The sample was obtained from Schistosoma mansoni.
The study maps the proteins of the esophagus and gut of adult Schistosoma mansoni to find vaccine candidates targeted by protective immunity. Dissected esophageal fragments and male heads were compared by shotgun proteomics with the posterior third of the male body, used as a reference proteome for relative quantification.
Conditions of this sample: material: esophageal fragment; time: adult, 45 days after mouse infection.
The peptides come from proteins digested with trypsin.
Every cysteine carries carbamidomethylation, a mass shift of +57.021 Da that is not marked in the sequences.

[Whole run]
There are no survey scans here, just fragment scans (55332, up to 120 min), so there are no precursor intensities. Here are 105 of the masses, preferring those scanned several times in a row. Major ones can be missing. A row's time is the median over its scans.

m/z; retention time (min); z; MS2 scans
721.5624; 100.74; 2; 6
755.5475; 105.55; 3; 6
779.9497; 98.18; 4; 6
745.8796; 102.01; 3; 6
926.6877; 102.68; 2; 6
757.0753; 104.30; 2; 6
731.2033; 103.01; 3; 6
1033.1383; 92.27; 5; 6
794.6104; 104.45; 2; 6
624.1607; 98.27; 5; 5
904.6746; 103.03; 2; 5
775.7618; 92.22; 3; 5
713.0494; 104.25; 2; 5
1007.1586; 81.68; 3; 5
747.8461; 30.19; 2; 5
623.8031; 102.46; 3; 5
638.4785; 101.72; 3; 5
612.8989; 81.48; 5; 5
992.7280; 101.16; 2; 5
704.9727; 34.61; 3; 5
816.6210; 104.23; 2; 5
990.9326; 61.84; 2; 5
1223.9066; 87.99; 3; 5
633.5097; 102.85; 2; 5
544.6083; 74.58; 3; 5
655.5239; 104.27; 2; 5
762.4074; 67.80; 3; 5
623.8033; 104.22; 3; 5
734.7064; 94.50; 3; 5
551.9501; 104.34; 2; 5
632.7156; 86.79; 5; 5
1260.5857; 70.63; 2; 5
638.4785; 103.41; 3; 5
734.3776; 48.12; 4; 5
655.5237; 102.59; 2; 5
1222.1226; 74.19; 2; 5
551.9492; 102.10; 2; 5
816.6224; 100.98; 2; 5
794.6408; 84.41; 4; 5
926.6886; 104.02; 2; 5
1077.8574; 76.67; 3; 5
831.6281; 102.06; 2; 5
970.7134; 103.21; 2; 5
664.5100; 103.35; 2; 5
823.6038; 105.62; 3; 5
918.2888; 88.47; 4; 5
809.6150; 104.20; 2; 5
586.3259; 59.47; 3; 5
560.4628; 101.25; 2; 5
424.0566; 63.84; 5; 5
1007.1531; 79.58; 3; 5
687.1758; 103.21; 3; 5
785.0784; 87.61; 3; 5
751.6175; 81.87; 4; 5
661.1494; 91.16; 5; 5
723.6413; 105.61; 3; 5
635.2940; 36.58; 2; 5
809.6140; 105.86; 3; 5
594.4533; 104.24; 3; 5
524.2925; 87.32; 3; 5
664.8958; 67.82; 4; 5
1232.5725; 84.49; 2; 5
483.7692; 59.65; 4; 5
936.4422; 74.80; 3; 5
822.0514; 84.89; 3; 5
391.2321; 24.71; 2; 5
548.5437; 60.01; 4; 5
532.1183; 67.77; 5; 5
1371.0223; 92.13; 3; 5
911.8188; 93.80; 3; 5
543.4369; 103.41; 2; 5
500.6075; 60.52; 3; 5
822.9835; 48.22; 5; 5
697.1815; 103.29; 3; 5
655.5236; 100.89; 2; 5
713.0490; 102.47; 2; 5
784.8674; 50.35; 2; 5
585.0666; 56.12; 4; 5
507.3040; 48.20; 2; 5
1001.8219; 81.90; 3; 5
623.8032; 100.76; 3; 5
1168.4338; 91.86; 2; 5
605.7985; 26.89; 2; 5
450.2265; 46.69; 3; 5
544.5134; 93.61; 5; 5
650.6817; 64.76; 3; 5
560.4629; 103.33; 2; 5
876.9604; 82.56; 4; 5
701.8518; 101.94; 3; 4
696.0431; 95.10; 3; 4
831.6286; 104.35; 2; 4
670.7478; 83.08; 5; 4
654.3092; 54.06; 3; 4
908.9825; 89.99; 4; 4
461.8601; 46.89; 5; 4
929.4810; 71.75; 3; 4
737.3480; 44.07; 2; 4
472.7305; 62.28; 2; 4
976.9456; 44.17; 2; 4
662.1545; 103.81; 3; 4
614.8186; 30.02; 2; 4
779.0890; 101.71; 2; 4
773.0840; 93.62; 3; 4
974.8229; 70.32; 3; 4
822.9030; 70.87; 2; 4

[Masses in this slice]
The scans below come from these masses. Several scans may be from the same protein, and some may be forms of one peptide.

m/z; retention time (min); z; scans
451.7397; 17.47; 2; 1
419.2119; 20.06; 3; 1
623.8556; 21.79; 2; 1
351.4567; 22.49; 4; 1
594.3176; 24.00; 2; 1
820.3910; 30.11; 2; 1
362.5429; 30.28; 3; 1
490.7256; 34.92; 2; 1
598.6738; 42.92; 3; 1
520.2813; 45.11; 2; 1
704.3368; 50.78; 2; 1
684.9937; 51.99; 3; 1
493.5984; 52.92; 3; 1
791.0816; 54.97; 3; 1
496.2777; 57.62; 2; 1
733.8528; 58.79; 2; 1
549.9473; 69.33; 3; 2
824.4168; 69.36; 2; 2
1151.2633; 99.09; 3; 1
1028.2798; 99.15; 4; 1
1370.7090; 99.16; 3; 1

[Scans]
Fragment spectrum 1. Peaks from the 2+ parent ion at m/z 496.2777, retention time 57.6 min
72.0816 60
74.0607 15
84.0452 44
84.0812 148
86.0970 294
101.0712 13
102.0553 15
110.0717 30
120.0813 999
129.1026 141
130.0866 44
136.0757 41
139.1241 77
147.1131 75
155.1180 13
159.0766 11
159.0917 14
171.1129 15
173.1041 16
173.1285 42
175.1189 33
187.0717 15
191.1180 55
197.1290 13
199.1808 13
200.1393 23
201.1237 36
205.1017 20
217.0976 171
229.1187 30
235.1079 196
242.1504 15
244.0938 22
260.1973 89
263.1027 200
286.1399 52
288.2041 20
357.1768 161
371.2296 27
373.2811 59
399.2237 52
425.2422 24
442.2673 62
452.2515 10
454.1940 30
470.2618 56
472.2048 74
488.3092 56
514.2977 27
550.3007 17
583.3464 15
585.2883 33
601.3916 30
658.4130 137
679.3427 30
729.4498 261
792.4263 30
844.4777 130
Plausible peptides:
1) FDAGLDILK	0.99
From: Prohibitin (G4VS58)
Peak labels:
mz,ion
84.08,immonium K-NH3
86.10,immonium L/I
120.08,immonium F
129.10,y_1-H2O
130.09,y_1-NH3
147.11,y_1
159.08,int. DA-CO
171.11,int. GL
187.07,int. DA
201.12,int. LD-CO
229.12,int. LD
235.11,a_2
242.15,int. AGL
244.09,int. DAG
260.20,y_2
263.10,b_2
286.14,int. GLD
357.18,int. DAGL
373.28,y_3
399.22,int. GLDI
488.31,y_4
601.39,y_5
658.41,y_6
729.45,y_7
844.48,y_8

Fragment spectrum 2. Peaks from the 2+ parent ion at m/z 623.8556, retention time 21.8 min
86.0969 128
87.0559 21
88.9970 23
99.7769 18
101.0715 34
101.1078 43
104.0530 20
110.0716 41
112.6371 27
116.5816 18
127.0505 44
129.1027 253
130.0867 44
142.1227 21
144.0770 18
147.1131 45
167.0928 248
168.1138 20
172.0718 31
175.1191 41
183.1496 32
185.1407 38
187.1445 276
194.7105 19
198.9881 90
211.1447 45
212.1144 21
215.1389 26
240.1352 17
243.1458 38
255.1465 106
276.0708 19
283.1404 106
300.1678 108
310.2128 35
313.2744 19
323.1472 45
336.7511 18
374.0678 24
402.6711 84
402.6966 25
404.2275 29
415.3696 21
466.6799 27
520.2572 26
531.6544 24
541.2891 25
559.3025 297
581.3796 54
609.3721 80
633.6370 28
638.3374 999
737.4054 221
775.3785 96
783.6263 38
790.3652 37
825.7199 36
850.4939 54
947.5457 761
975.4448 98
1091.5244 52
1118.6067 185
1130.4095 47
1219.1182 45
Plausible peptides:
1) KGNPIVPHTAGR	0.99
From: Putative 40s ribosomal protein S5 (G4V605)
Peak labels:
mz,ion
86.10,immonium L/I
87.06,immonium N
101.11,a_1
110.07,immonium H
144.08,int. GN-CO
168.11,b_2-H2O
172.07,int. GN
175.12,y_1
183.15,int. PI-CO
211.14,int. PI
283.14,b_3-NH3
300.17,b_3
310.21,int. PIV
404.23,y_4
541.29,y_5
581.38,a_6
609.37,b_6
638.34,y_6
737.41,y_7
850.49,y_8
947.55,y_9
1118.61,y_11

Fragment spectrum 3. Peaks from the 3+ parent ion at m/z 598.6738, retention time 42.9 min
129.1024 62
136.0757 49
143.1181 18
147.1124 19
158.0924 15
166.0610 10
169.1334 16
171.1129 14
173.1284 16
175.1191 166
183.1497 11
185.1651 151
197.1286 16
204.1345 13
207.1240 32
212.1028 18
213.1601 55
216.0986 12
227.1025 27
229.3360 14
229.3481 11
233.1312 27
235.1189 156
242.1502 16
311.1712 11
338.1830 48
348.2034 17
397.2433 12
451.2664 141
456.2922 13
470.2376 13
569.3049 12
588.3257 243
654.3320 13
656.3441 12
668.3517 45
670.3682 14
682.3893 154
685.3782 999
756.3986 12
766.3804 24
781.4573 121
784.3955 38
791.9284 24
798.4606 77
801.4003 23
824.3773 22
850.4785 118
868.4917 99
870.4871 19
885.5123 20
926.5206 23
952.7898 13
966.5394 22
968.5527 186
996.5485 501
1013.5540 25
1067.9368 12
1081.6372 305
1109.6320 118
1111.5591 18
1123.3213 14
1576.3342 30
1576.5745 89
Plausible peptides:
1) VLSRPEVSQLPHIYR	0.99
From: Prohibitin (G4VS58)
Peak labels:
mz,ion
136.08,immonium Y
158.09,y_1-NH3
175.12,y_1
185.17,a_2
207.12,int. PH-CO
213.16,b_2
216.10,int. SQ
227.10,int. PE
235.12,int. PH
242.15,int. QL
338.18,y_2
348.20,int. LPH
451.27,y_3
456.29,b_4
470.24,int. SRPE
588.33,y_4
668.35,y_5-NH3
682.39,b_6
685.38,y_5
781.46,b_7
798.46,y_6
850.48,b_8-H2O
868.49,b_8
926.52,y_7
968.55,a_9
996.55,b_9
1013.55,y_8
1081.64,a_10
1109.63,b_10

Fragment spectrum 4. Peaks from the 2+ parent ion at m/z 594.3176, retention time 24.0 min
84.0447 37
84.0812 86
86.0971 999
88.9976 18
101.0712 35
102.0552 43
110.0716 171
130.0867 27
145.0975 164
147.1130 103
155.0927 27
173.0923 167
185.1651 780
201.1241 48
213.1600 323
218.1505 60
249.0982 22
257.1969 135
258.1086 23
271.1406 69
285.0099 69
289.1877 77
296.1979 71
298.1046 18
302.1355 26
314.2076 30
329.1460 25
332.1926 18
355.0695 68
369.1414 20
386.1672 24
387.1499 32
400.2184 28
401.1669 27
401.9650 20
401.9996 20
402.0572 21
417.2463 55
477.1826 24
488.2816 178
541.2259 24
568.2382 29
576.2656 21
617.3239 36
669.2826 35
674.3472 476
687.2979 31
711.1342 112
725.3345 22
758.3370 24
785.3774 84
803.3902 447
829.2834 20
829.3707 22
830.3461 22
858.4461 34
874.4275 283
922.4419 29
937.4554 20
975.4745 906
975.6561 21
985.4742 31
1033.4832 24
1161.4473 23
Plausible peptides:
1) IVTAEGEAQAAK	0.99
From: Prohibitin (G4VS58)
Peak labels:
mz,ion
84.04,immonium E-H2O
84.08,immonium K-NH3
86.10,immonium L/I
101.07,immonium Q
102.06,immonium E
130.09,y_1-NH3
145.10,int. TA-CO
147.11,y_1
173.09,int. TA
185.17,a_2
201.12,y_2-NH3
213.16,b_2
218.15,y_2
258.11,int. AEG
271.14,int. AQA
289.19,y_3
296.20,b_3-H2O
302.14,int. TAE
314.21,b_3
329.15,int. EAQ
386.17,int. GEAQ
387.15,int. AEGE
400.22,y_4-NH3
417.25,y_4
488.28,y_5
617.32,y_6
674.35,y_7
785.38,y_8-H2O
803.39,y_8
874.43,y_9
975.47,y_10

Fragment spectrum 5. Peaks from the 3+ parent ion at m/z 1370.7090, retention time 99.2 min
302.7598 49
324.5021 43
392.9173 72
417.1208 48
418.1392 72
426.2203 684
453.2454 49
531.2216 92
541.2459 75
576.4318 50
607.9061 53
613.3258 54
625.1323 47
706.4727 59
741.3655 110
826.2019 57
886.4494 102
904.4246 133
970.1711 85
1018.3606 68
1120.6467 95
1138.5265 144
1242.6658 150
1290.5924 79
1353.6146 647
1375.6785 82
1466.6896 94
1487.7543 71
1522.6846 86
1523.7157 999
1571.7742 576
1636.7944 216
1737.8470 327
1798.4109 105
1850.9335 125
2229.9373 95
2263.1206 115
Plausible peptides:
1) (+42.01)-M(+15.99)NNLKNIANFGVIGGGFIGAAAALTLGLSQSFYTVDGGHR	0.90
From: Prohibitin (G4VS58)
Peak labels:
mz,ion
418.14,b_3
426.22,y_4
531.22,b_4
541.25,y_5
741.37,y_7
886.45,b_7
904.42,y_8
1138.53,y_10
1353.61,y_12
1466.69,y_13
1487.75,b_13
1523.72,y_14
1636.79,y_15
1737.85,y_16
1850.93,y_17

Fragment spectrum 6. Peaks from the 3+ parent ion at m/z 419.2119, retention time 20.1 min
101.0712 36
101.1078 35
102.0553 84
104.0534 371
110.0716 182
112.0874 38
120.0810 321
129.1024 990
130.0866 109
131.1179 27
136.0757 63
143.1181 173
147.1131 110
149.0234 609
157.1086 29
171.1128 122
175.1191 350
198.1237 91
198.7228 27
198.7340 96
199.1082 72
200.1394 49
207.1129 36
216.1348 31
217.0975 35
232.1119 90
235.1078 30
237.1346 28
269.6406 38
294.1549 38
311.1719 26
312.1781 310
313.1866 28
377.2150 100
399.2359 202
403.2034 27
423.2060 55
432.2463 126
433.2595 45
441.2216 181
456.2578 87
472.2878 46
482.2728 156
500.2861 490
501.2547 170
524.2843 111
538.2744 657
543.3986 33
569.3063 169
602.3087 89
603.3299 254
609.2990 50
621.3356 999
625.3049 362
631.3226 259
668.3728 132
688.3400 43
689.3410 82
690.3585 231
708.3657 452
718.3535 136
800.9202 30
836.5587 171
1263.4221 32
Plausible peptides:
1) RIETMSPEHR	0.99
From: Transmembrane ascorbate-dependent reductase CYB561 (G4VEX7)
Peak labels:
mz,ion
102.06,immonium E
104.05,immonium M
110.07,immonium H
112.09,immonium R-NH3
157.11,y_1-H2O
175.12,y_1
269.64,y_4(2+)
312.18,y_2
399.24,b_3
423.21,y_3-H2O
441.22,y_3
472.29,a_4
482.27,b_4-H2O
500.29,b_4
538.27,y_4
603.33,a_5
625.30,y_5
631.32,b_5
690.36,a_6
718.35,b_6

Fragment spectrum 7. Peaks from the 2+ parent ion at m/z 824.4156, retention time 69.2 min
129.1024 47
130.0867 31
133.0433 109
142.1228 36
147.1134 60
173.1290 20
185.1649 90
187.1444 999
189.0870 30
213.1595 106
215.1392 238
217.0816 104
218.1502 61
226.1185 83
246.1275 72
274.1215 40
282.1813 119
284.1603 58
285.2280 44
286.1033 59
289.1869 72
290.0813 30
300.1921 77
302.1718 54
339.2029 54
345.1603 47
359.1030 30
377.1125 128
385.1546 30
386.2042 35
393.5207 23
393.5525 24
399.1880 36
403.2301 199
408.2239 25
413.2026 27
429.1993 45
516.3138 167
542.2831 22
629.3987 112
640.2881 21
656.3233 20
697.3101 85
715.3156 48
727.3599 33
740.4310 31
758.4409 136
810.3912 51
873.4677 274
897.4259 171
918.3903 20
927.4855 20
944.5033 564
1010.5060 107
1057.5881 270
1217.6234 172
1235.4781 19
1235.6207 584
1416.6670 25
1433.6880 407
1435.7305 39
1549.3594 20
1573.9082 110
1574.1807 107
Plausible peptides:
1) TISECLADELLNAAK	0.99
From: Putative 40s ribosomal protein S5 (G4V605)
Peak labels:
mz,ion
129.10,y_1-H2O
130.09,y_1-NH3
133.04,immonium C(cam)
147.11,y_1
187.14,a_2
189.09,int. SE-CO
215.14,b_2
217.08,int. SE
218.15,y_2
246.13,int. CL-CO
274.12,int. CL
284.16,b_3-H2O
289.19,y_3
290.08,int. EC
302.17,b_3
345.16,int. CLA
359.10,int. SEC-H2O
377.11,int. SEC
386.20,y_4-NH3
403.23,y_4
413.20,b_4-H2O
429.20,int. LADE
516.31,y_5
629.40,y_6
740.43,y_7-H2O
758.44,y_7
873.47,y_8
927.49,y_9-NH3
944.50,y_9
1057.59,y_10
1217.62,y_11
1416.67,y_13-NH3
1433.69,y_13
Probably mixed in: LVSLPQLSLGFGCTR [z=2] - b_2 213.16, b_3 300.19, y_5 640.29, y_6 697.31, y_7 810.39, y_8 897.43, y_9 1010.51, y_11 1235.62, y_13 1435.73

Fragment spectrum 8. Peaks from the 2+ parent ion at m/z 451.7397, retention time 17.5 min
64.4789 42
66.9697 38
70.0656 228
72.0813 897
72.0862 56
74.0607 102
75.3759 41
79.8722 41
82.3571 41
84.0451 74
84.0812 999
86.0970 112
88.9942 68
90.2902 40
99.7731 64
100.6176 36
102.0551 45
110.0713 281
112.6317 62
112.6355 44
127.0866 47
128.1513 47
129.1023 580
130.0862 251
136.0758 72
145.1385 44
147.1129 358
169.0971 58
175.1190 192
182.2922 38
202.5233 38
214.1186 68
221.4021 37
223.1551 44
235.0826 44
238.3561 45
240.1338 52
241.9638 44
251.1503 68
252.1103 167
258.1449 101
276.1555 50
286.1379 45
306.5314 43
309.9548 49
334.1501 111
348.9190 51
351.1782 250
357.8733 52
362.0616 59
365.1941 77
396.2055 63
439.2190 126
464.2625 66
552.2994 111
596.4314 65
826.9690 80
Plausible peptides:
1) VNHIYEK	0.99
From: GDP-mannose 4,6-dehydratase (GMD, E2EAJ1)
Peak labels:
mz,ion
72.08,immonium V
84.05,immonium E-H2O
84.08,immonium K-NH3
86.10,immonium L/I
102.06,immonium E
110.07,immonium H
129.10,y_1-H2O
130.09,y_1-NH3
136.08,immonium Y
147.11,y_1
214.12,b_2
223.16,int. HI-CO
251.15,int. HI
252.11,int. NH
258.14,y_2-H2O
276.16,y_2
334.15,b_3-NH3
351.18,b_3
365.19,int. NHI
439.22,y_3
464.26,b_4
552.30,y_4

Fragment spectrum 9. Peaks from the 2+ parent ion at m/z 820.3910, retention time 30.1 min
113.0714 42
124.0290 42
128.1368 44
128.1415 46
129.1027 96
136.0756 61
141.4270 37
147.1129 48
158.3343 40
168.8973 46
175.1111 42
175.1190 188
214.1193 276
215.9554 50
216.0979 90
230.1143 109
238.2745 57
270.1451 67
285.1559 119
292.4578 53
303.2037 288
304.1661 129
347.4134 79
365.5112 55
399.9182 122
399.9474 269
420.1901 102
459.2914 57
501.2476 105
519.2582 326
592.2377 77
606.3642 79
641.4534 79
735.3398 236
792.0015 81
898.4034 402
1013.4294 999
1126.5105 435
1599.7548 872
Plausible peptides:
1) VNATQIDYSSGNQSR	0.99
From: Kinesin-like protein (A0A3Q0KBJ6)
Peak labels:
mz,ion
136.08,immonium Y
175.12,y_1
214.12,b_2
216.10,int. QS
230.11,int. TQ
285.16,b_3
735.34,y_7
898.40,y_8
1013.43,y_9
1126.51,y_10

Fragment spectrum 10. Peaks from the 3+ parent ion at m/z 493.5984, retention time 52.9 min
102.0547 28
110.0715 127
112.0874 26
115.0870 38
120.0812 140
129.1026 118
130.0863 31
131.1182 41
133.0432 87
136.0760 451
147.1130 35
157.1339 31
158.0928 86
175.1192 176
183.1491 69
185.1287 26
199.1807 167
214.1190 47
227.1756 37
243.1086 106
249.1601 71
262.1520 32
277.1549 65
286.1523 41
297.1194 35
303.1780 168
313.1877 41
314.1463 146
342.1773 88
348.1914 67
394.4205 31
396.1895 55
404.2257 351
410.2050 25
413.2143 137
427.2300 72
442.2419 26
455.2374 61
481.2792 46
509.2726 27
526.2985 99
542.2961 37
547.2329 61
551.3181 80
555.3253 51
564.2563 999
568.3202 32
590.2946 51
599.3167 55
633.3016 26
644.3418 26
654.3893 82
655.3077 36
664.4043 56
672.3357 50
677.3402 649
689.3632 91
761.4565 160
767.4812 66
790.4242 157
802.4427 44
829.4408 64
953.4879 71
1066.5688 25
Plausible peptides:
1) VNQAIYLLCTGAR	0.99
From: Putative 40s ribosomal protein S5 (G4V605)
Peak labels:
mz,ion
112.09,immonium R-NH3
133.04,immonium C(cam)
136.08,immonium Y
157.13,int. AI-CO
158.09,y_1-NH3
175.12,y_1
185.13,int. AI
199.18,int. LL-CO
214.12,b_2
227.18,int. LL
243.11,int. NQ
249.16,int. IY-CO
277.15,int. IY
286.15,y_3-NH3
303.18,y_3
313.19,int. QAI
314.15,int. NQA
342.18,b_3
348.19,int. AIY
396.19,b_4-NH3
404.23,y_4
413.21,b_4
427.23,int. NQAI
509.27,b_5-NH3
526.30,b_5
547.23,y_5-NH3
564.26,y_5
672.34,b_6-NH3
677.34,y_6
689.36,b_6
790.42,y_7
802.44,b_7
953.49,y_8
1066.57,y_9

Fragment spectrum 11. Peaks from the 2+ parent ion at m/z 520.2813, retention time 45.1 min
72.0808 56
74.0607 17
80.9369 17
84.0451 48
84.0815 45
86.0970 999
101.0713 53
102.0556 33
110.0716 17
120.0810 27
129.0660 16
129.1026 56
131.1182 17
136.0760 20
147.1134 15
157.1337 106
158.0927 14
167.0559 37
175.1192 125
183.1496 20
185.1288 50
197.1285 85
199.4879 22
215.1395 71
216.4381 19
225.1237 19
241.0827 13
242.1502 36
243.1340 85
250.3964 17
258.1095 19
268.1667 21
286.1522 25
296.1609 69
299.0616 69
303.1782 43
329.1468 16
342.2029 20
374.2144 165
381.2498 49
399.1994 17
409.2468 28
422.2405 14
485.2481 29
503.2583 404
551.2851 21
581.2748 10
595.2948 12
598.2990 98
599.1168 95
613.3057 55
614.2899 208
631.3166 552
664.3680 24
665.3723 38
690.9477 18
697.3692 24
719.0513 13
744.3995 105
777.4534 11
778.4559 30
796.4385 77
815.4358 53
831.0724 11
Plausible peptides:
1) (-17.03)-QIALQEAQR	0.99
From: Prohibitin (G4VS58)
Peak labels:
mz,ion
84.05,a_1
86.10,immonium L/I
101.07,immonium Q
102.06,immonium E
157.13,int. IA-CO
158.09,y_1-NH3
175.12,y_1
185.13,int. IA
197.13,a_2
225.12,b_2
242.15,int. LQ
258.11,int. QE
268.17,a_3
286.15,y_2-NH3
296.16,b_3
303.18,y_2
329.15,int. QEA
374.21,y_3
381.25,a_4
409.25,b_4
485.25,y_4-H2O
503.26,y_4
613.31,y_5-H2O
614.29,y_5-NH3
631.32,y_5
744.40,y_6
815.44,y_7

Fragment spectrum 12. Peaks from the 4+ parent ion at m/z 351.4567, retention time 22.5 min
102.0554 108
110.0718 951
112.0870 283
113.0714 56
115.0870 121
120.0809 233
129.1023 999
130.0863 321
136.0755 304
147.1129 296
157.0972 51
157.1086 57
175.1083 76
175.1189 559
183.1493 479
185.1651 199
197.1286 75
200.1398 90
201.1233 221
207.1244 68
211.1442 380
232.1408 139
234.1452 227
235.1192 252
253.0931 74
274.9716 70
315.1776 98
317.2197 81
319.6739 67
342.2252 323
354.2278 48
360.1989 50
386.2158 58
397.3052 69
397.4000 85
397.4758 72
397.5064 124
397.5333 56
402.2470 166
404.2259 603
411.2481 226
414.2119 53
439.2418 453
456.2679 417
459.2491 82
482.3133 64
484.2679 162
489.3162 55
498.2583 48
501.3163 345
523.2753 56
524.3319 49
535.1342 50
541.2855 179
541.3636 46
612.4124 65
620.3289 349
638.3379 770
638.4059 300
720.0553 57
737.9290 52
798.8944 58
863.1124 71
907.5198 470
Against scan 2, the neutral mass is about 156.10 Da heavier. Recurring here: that scan's y_1, y_4, y_5 and y_6. Moved by the same mass: that scan's b_3 to 456.27 (b_4 here).
Plausible peptides:
1) RKGNPIVPHTAGR	0.99
From: Putative 40s ribosomal protein S5 (G4V605)
Peak labels:
mz,ion
110.07,immonium H
112.09,immonium R-NH3
157.11,y_1-H2O
175.12,y_1
232.14,y_2
319.67,y_6(2+)
342.23,b_3
360.20,y_7-H2O(2+)
386.22,y_4-H2O
404.23,y_4
439.24,b_4-NH3
456.27,b_4
523.28,y_5-H2O
541.29,y_5
620.33,y_6-H2O
638.34,y_6

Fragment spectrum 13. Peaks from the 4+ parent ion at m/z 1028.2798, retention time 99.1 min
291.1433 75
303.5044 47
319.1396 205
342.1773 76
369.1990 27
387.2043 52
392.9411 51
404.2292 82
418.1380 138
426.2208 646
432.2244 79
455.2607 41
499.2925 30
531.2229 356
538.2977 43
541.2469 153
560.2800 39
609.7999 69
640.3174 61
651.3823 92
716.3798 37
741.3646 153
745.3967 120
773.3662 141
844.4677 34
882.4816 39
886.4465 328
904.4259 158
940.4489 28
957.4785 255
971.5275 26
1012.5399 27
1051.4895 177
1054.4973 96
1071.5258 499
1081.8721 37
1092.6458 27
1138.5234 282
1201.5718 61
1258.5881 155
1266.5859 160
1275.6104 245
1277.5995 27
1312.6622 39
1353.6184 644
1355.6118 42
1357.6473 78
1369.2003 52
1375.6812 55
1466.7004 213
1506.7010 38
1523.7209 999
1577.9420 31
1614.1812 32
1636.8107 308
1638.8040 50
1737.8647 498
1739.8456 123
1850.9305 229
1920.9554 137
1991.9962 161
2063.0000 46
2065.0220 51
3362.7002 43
Same neutral mass as scan 5, at another charge and at about the same time. The peaks in common include scan 5's y_8, y_10, y_12, y_13, y_14, y_15, y_16 and y_17.
Plausible peptides:
1) (+42.01)-M(+15.99)NNLKNIANFGVIGGGFIGAAAALTLGLSQSFYTVDGGHR	0.99
From: Prohibitin (G4VS58)
Peak labels:
mz,ion
319.14,int. NFG
342.18,int. NNL
369.20,y_3
418.14,b_3
426.22,y_4
531.22,b_4
541.25,y_5
609.80,b_10(2+)
640.32,y_6
741.36,y_7
773.37,b_6
886.45,b_7
904.43,y_8
940.45,b_8-NH3
957.48,b_8
1051.49,y_9
1054.50,b_9-NH3
1071.53,b_9
1138.52,y_10
1201.57,b_10-NH3
1258.59,b_11-NH3
1266.59,y_11
1275.61,b_11
1312.66,b_39(3+)
1353.62,y_12
1357.65,b_12-NH3
1466.70,y_13
1506.70,y_14-NH3
1523.72,y_14
1636.81,y_15
1737.86,y_16
1850.93,y_17

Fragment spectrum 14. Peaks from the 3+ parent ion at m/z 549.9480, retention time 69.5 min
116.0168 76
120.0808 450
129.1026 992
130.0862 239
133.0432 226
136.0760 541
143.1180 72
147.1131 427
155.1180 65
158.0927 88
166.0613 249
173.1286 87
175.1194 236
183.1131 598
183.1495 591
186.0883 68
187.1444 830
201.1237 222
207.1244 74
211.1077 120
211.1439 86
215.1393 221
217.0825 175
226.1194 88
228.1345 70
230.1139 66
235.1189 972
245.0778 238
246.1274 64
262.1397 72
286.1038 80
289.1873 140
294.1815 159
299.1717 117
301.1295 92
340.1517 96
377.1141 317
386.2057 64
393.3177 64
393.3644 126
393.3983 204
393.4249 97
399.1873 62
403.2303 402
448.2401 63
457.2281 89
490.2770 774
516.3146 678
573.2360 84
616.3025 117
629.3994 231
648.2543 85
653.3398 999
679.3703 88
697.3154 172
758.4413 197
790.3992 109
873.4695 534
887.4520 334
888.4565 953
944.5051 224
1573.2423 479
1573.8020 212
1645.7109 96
The same neutral mass as scan 7, at another charge and at about the same time. Recurring here: scan 7's y_1, y_3, y_4, y_5, y_6, y_7, y_8 and y_9.
Plausible peptides:
1) TISECLADELLNAAK	0.99
From: Putative 40s ribosomal protein S5 (G4V605)
Peak labels:
mz,ion
129.10,y_1-H2O
130.09,y_1-NH3
133.04,immonium C(cam)
147.11,y_1
187.14,a_2
201.12,y_2-NH3
215.14,b_2
289.19,y_3
299.17,int. LNA
377.11,int. SEC
386.21,y_4-NH3
403.23,y_4
516.31,y_5
573.24,b_5-H2O
629.40,y_6
758.44,y_7
873.47,y_8
944.51,y_9

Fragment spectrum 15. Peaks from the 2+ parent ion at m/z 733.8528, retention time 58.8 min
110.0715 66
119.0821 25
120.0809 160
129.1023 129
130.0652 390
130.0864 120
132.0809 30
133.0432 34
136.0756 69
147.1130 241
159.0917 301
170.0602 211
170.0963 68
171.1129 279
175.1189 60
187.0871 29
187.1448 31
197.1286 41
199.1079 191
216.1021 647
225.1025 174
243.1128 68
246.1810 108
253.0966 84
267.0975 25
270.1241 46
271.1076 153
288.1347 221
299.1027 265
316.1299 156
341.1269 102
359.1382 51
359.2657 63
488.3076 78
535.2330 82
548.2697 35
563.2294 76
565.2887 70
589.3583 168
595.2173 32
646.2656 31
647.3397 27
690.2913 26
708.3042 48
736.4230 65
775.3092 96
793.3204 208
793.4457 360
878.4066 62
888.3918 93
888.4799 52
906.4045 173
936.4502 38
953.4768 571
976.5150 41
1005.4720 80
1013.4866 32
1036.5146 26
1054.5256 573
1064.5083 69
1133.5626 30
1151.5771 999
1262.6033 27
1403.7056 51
Plausible peptides:
1) WEPTCGFTELVK	0.99
From: GDP-mannose 4,6-dehydratase (GMD, E2EAJ1)
Peak labels:
mz,ion
120.08,immonium F
129.10,y_1-H2O
130.09,y_1-NH3
133.04,immonium C(cam)
147.11,y_1
159.09,immonium W
171.11,int. PT-CO
199.11,int. PT
246.18,y_2
288.13,a_2
316.13,b_2
341.13,int. PTC-H2O
359.14,int. PTC
359.27,y_3
488.31,y_4
563.23,int. PTCGF
589.36,y_5
736.42,y_6
793.45,y_7
936.45,y_8-NH3
953.48,y_8
1036.51,y_9-H2O
1054.53,y_9
1133.56,y_10-H2O
1151.58,y_10
1262.60,y_11-H2O

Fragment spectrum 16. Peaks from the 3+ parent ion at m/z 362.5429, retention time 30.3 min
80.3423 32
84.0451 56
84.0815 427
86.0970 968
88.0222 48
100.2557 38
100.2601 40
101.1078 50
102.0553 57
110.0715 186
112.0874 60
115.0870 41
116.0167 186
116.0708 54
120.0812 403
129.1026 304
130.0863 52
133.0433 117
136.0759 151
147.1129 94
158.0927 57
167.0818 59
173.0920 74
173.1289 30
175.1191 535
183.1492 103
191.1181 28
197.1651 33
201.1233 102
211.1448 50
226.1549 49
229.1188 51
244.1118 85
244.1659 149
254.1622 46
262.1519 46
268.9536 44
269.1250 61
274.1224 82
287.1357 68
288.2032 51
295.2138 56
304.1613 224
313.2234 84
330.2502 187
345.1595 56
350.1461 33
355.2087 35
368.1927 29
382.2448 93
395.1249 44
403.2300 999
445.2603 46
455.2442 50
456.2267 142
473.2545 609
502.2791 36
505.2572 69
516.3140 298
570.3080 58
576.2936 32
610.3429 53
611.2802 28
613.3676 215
Plausible peptides:
1) KALCPLVER	0.99
From: Putative 40s ribosomal protein S5 (G4V605)
Peak labels:
mz,ion
84.05,immonium E-H2O
84.08,immonium K-NH3
86.10,immonium L/I
101.11,a_1
102.06,immonium E
112.09,immonium R-NH3
133.04,immonium C(cam)
158.09,y_1-NH3
175.12,y_1
183.15,int. PL-CO
201.12,int. VE-CO
211.14,int. PL
229.12,int. VE
274.12,int. LC
287.14,y_2-NH3
295.21,b_3-H2O
304.16,y_2
313.22,b_3
345.16,int. ALC
403.23,y_3
445.26,a_4
455.24,b_4-H2O
456.23,b_4-NH3
473.25,b_4
516.31,y_4
570.31,b_5
613.37,y_5

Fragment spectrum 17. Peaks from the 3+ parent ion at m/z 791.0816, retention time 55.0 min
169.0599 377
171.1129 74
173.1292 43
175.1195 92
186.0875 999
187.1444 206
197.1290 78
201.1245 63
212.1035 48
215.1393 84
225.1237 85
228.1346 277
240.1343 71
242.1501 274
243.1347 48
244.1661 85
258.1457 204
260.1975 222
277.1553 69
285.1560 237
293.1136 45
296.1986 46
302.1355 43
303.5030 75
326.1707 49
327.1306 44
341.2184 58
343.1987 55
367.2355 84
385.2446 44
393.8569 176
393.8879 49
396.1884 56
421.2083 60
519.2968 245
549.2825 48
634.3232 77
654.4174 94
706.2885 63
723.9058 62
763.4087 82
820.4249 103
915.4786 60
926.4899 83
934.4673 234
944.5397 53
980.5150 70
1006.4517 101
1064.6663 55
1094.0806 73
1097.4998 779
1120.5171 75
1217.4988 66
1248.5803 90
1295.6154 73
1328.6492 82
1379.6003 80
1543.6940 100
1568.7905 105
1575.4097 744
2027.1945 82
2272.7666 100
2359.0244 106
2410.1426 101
Plausible peptides:
1) GQVQIVGLREEEVNSVDCVLK	0.90
From: Kinesin-like protein (A0A3Q0KBJ6)
Peak labels:
mz,ion
169.06,b_2-NH3
186.09,b_2
260.20,y_2
285.16,b_3
302.14,int. SVD
341.22,int. VQI
396.19,b_4-NH3
519.30,y_4
634.32,y_5
820.42,y_7
934.47,y_8

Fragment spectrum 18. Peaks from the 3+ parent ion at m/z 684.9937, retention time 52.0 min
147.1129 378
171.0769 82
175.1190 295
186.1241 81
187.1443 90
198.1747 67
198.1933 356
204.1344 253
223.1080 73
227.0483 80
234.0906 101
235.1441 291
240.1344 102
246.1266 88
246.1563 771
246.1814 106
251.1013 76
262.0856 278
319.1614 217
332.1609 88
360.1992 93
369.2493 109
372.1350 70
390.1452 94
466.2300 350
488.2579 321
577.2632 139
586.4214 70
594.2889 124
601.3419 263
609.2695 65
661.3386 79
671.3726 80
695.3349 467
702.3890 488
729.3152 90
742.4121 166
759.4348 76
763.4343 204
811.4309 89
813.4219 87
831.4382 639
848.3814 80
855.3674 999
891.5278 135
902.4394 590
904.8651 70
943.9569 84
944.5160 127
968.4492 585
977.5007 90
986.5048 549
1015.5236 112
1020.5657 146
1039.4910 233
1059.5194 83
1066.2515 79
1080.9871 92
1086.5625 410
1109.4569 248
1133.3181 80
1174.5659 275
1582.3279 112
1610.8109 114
Plausible peptides:
1) TCENVFKDDIETLQNAR	0.99
From: Complex III assembly factor LYRM7 (A0AA82N824)
Peak labels:
mz,ion
175.12,y_1
234.09,a_2
246.16,y_2
262.09,b_2
360.20,y_3
488.26,y_4
601.34,y_5
702.39,y_6
813.42,y_7-H2O
831.44,y_7
944.52,y_8
1109.46,b_9
1174.57,y_10

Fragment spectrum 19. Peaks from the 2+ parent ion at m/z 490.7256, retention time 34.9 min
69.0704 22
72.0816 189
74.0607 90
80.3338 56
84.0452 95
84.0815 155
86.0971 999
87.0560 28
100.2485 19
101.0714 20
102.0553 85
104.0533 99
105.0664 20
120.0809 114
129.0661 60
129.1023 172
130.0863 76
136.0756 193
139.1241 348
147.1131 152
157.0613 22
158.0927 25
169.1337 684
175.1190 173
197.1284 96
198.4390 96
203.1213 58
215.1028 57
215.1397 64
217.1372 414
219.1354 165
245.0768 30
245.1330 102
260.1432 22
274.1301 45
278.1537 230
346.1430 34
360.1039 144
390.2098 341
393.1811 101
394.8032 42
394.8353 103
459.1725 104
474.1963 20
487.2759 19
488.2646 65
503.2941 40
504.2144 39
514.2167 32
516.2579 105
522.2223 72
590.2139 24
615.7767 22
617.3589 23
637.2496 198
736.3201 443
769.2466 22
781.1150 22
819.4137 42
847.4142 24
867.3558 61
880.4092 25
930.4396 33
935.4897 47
Plausible peptides:
1) LMVDEDMK	0.99
From: GDP-mannose 4,6-dehydratase (GMD, E2EAJ1)
Peak labels:
mz,ion
72.08,immonium V
84.05,immonium E-H2O
84.08,immonium K-NH3
86.10,immonium L/I
102.06,immonium E
104.05,immonium M
129.10,y_1-H2O
130.09,y_1-NH3
147.11,y_1
215.10,int. VD
217.14,a_2
245.08,int. DE
245.13,b_2
260.14,y_2-H2O
278.15,y_2
346.14,int. MVD
360.10,int. DED
393.18,y_3
459.17,int. VDED
504.21,y_4-H2O
522.22,y_4
637.25,y_5
736.32,y_6
867.36,y_7

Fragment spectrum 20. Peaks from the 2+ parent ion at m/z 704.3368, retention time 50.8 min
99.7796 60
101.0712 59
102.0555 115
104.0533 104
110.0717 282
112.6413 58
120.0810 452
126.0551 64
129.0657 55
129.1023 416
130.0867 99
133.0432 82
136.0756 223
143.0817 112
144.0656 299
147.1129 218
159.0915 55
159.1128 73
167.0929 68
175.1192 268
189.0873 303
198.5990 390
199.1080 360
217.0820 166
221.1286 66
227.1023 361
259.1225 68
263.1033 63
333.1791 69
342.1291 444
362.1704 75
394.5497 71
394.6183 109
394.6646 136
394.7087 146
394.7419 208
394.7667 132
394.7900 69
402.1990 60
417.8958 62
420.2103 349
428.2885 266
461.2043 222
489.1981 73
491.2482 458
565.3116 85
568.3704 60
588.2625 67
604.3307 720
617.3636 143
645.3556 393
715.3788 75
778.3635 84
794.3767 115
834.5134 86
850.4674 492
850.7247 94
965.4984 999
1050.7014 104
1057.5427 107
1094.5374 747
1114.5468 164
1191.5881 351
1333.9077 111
Plausible peptides:
1) DTPEDFVIASGEK	0.99
From: GDP-mannose 4,6-dehydratase (GMD, E2EAJ1)
Peak labels:
mz,ion
102.06,immonium E
120.08,immonium F
129.10,y_1-H2O
130.09,y_1-NH3
147.11,y_1
189.09,a_2
199.11,int. TP
217.08,b_2
227.10,int. PE
263.10,int. DF
333.18,y_3
342.13,int. PED
362.17,int. DFV
402.20,y_4-H2O
420.21,y_4
489.20,int. PEDF
491.25,y_5
588.26,int. PEDFV
604.33,y_6
850.47,y_8
965.50,y_9
1094.54,y_10
1191.59,y_11

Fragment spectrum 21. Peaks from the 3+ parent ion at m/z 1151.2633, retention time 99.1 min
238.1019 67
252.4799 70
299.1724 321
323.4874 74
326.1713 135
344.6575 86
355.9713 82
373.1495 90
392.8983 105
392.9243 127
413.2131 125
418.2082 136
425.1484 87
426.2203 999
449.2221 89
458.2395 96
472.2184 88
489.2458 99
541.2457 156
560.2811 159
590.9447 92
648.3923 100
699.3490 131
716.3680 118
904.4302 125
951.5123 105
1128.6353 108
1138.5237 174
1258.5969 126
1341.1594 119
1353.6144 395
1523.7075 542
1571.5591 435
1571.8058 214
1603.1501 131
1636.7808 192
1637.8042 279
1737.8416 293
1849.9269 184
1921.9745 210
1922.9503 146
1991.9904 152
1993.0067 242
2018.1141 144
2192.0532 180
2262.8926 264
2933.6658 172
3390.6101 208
Against scan 13, the neutral mass is about 658.32 Da lighter. The peaks in common include that scan's y_4, y_5, y_8, y_10, y_12, y_14 and y_16. Shifted by that mass: that scan's b_9 to 413.21 (b_4 here).
Plausible peptides:
1) NIANFGVIGGGFIGAAAALTLGLSQSFYTVDGGHR	0.90
From: Prohibitin (G4VS58)
Peak labels:
mz,ion
299.17,b_3
413.21,b_4
418.21,int. NFGV
426.22,y_4
541.25,y_5
560.28,b_5
699.35,b_7-NH3
716.37,b_7
904.43,y_8
1138.52,y_10
1353.61,y_12
1523.71,y_14
1737.84,y_16
1921.97,y_18
1993.01,y_19

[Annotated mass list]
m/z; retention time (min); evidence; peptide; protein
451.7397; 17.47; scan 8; VNHIYEK; GMD
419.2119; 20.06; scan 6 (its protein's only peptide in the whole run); RIETMSPEHR; Transmembrane ascorbate-dependent reductase CYB561 (G4VEX7) (rests on one peptide)
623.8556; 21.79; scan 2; KGNPIVPHTAGR; Putative 40s ribosomal protein S5 (G4V605)
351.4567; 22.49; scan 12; RKGNPIVPHTAGR; Putative 40s ribosomal protein S5 (G4V605)
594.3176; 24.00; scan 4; IVTAEGEAQAAK; Prohibitin (G4VS58)
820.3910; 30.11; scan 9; VNATQIDYSSGNQSR; Kinesin-like protein (A0A3Q0KBJ6)
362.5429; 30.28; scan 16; KALCPLVER; Putative 40s ribosomal protein S5 (G4V605)
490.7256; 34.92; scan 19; LMVDEDMK; GMD
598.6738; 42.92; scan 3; VLSRPEVSQLPHIYR; Prohibitin (G4VS58)
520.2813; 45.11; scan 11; (-17.03)-QIALQEAQR; Prohibitin (G4VS58)
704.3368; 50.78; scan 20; DTPEDFVIASGEK; GMD
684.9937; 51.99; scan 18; TCENVFKDDIETLQNAR; Complex III assembly factor LYRM7 (A0AA82N824)
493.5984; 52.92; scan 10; VNQAIYLLCTGAR; Putative 40s ribosomal protein S5 (G4V605)
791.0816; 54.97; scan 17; GQVQIVGLREEEVNSVDCVLK; Kinesin-like protein (A0A3Q0KBJ6)
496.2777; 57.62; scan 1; FDAGLDILK; Prohibitin (G4VS58)
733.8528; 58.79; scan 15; WEPTCGFTELVK; GMD
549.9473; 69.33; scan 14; TISECLADELLNAAK; Putative 40s ribosomal protein S5 (G4V605)
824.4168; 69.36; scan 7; TISECLADELLNAAK; Putative 40s ribosomal protein S5 (G4V605)
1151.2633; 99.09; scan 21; NIANFGVIGGGFIGAAAALTLGLSQSFYTVDGGHR; Prohibitin (G4VS58)
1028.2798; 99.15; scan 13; (+42.01)-M(+15.99)NNLKNIANFGVIGGGFIGAAAALTLGLSQSFYTVDGGHR; Prohibitin (G4VS58)
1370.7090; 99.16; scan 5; (+42.01)-M(+15.99)NNLKNIANFGVIGGGFIGAAAALTLGLSQSFYTVDGGHR; Prohibitin (G4VS58)

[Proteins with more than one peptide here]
- Scans 1, 3, 4, 5, 11, 13 and 21: 6 peptides of Prohibitin (G4VS58). These scans cover residues 1-40, 99-113, 192-200, 216-227 and 278-286 of its 288 residues.
- Scans 2, 7, 10, 12, 14 and 16: 5 peptides of Putative 40s ribosomal protein S5 (G4V605). These scans cover residues 33-45, 53-61, 137-149 and 158-172 of its 194 residues.
- Scans 8, 15, 19 and 20: 4 peptides of GDP-mannose 4,6-dehydratase (GMD, E2EAJ1). These scans cover residues 55-61, 256-268 and 335-354 of its 363 residues.
- Scans 9 and 17: 2 peptides of Kinesin-like protein (A0A3Q0KBJ6). These scans cover residues 129-143 and 564-584 of its 937 residues.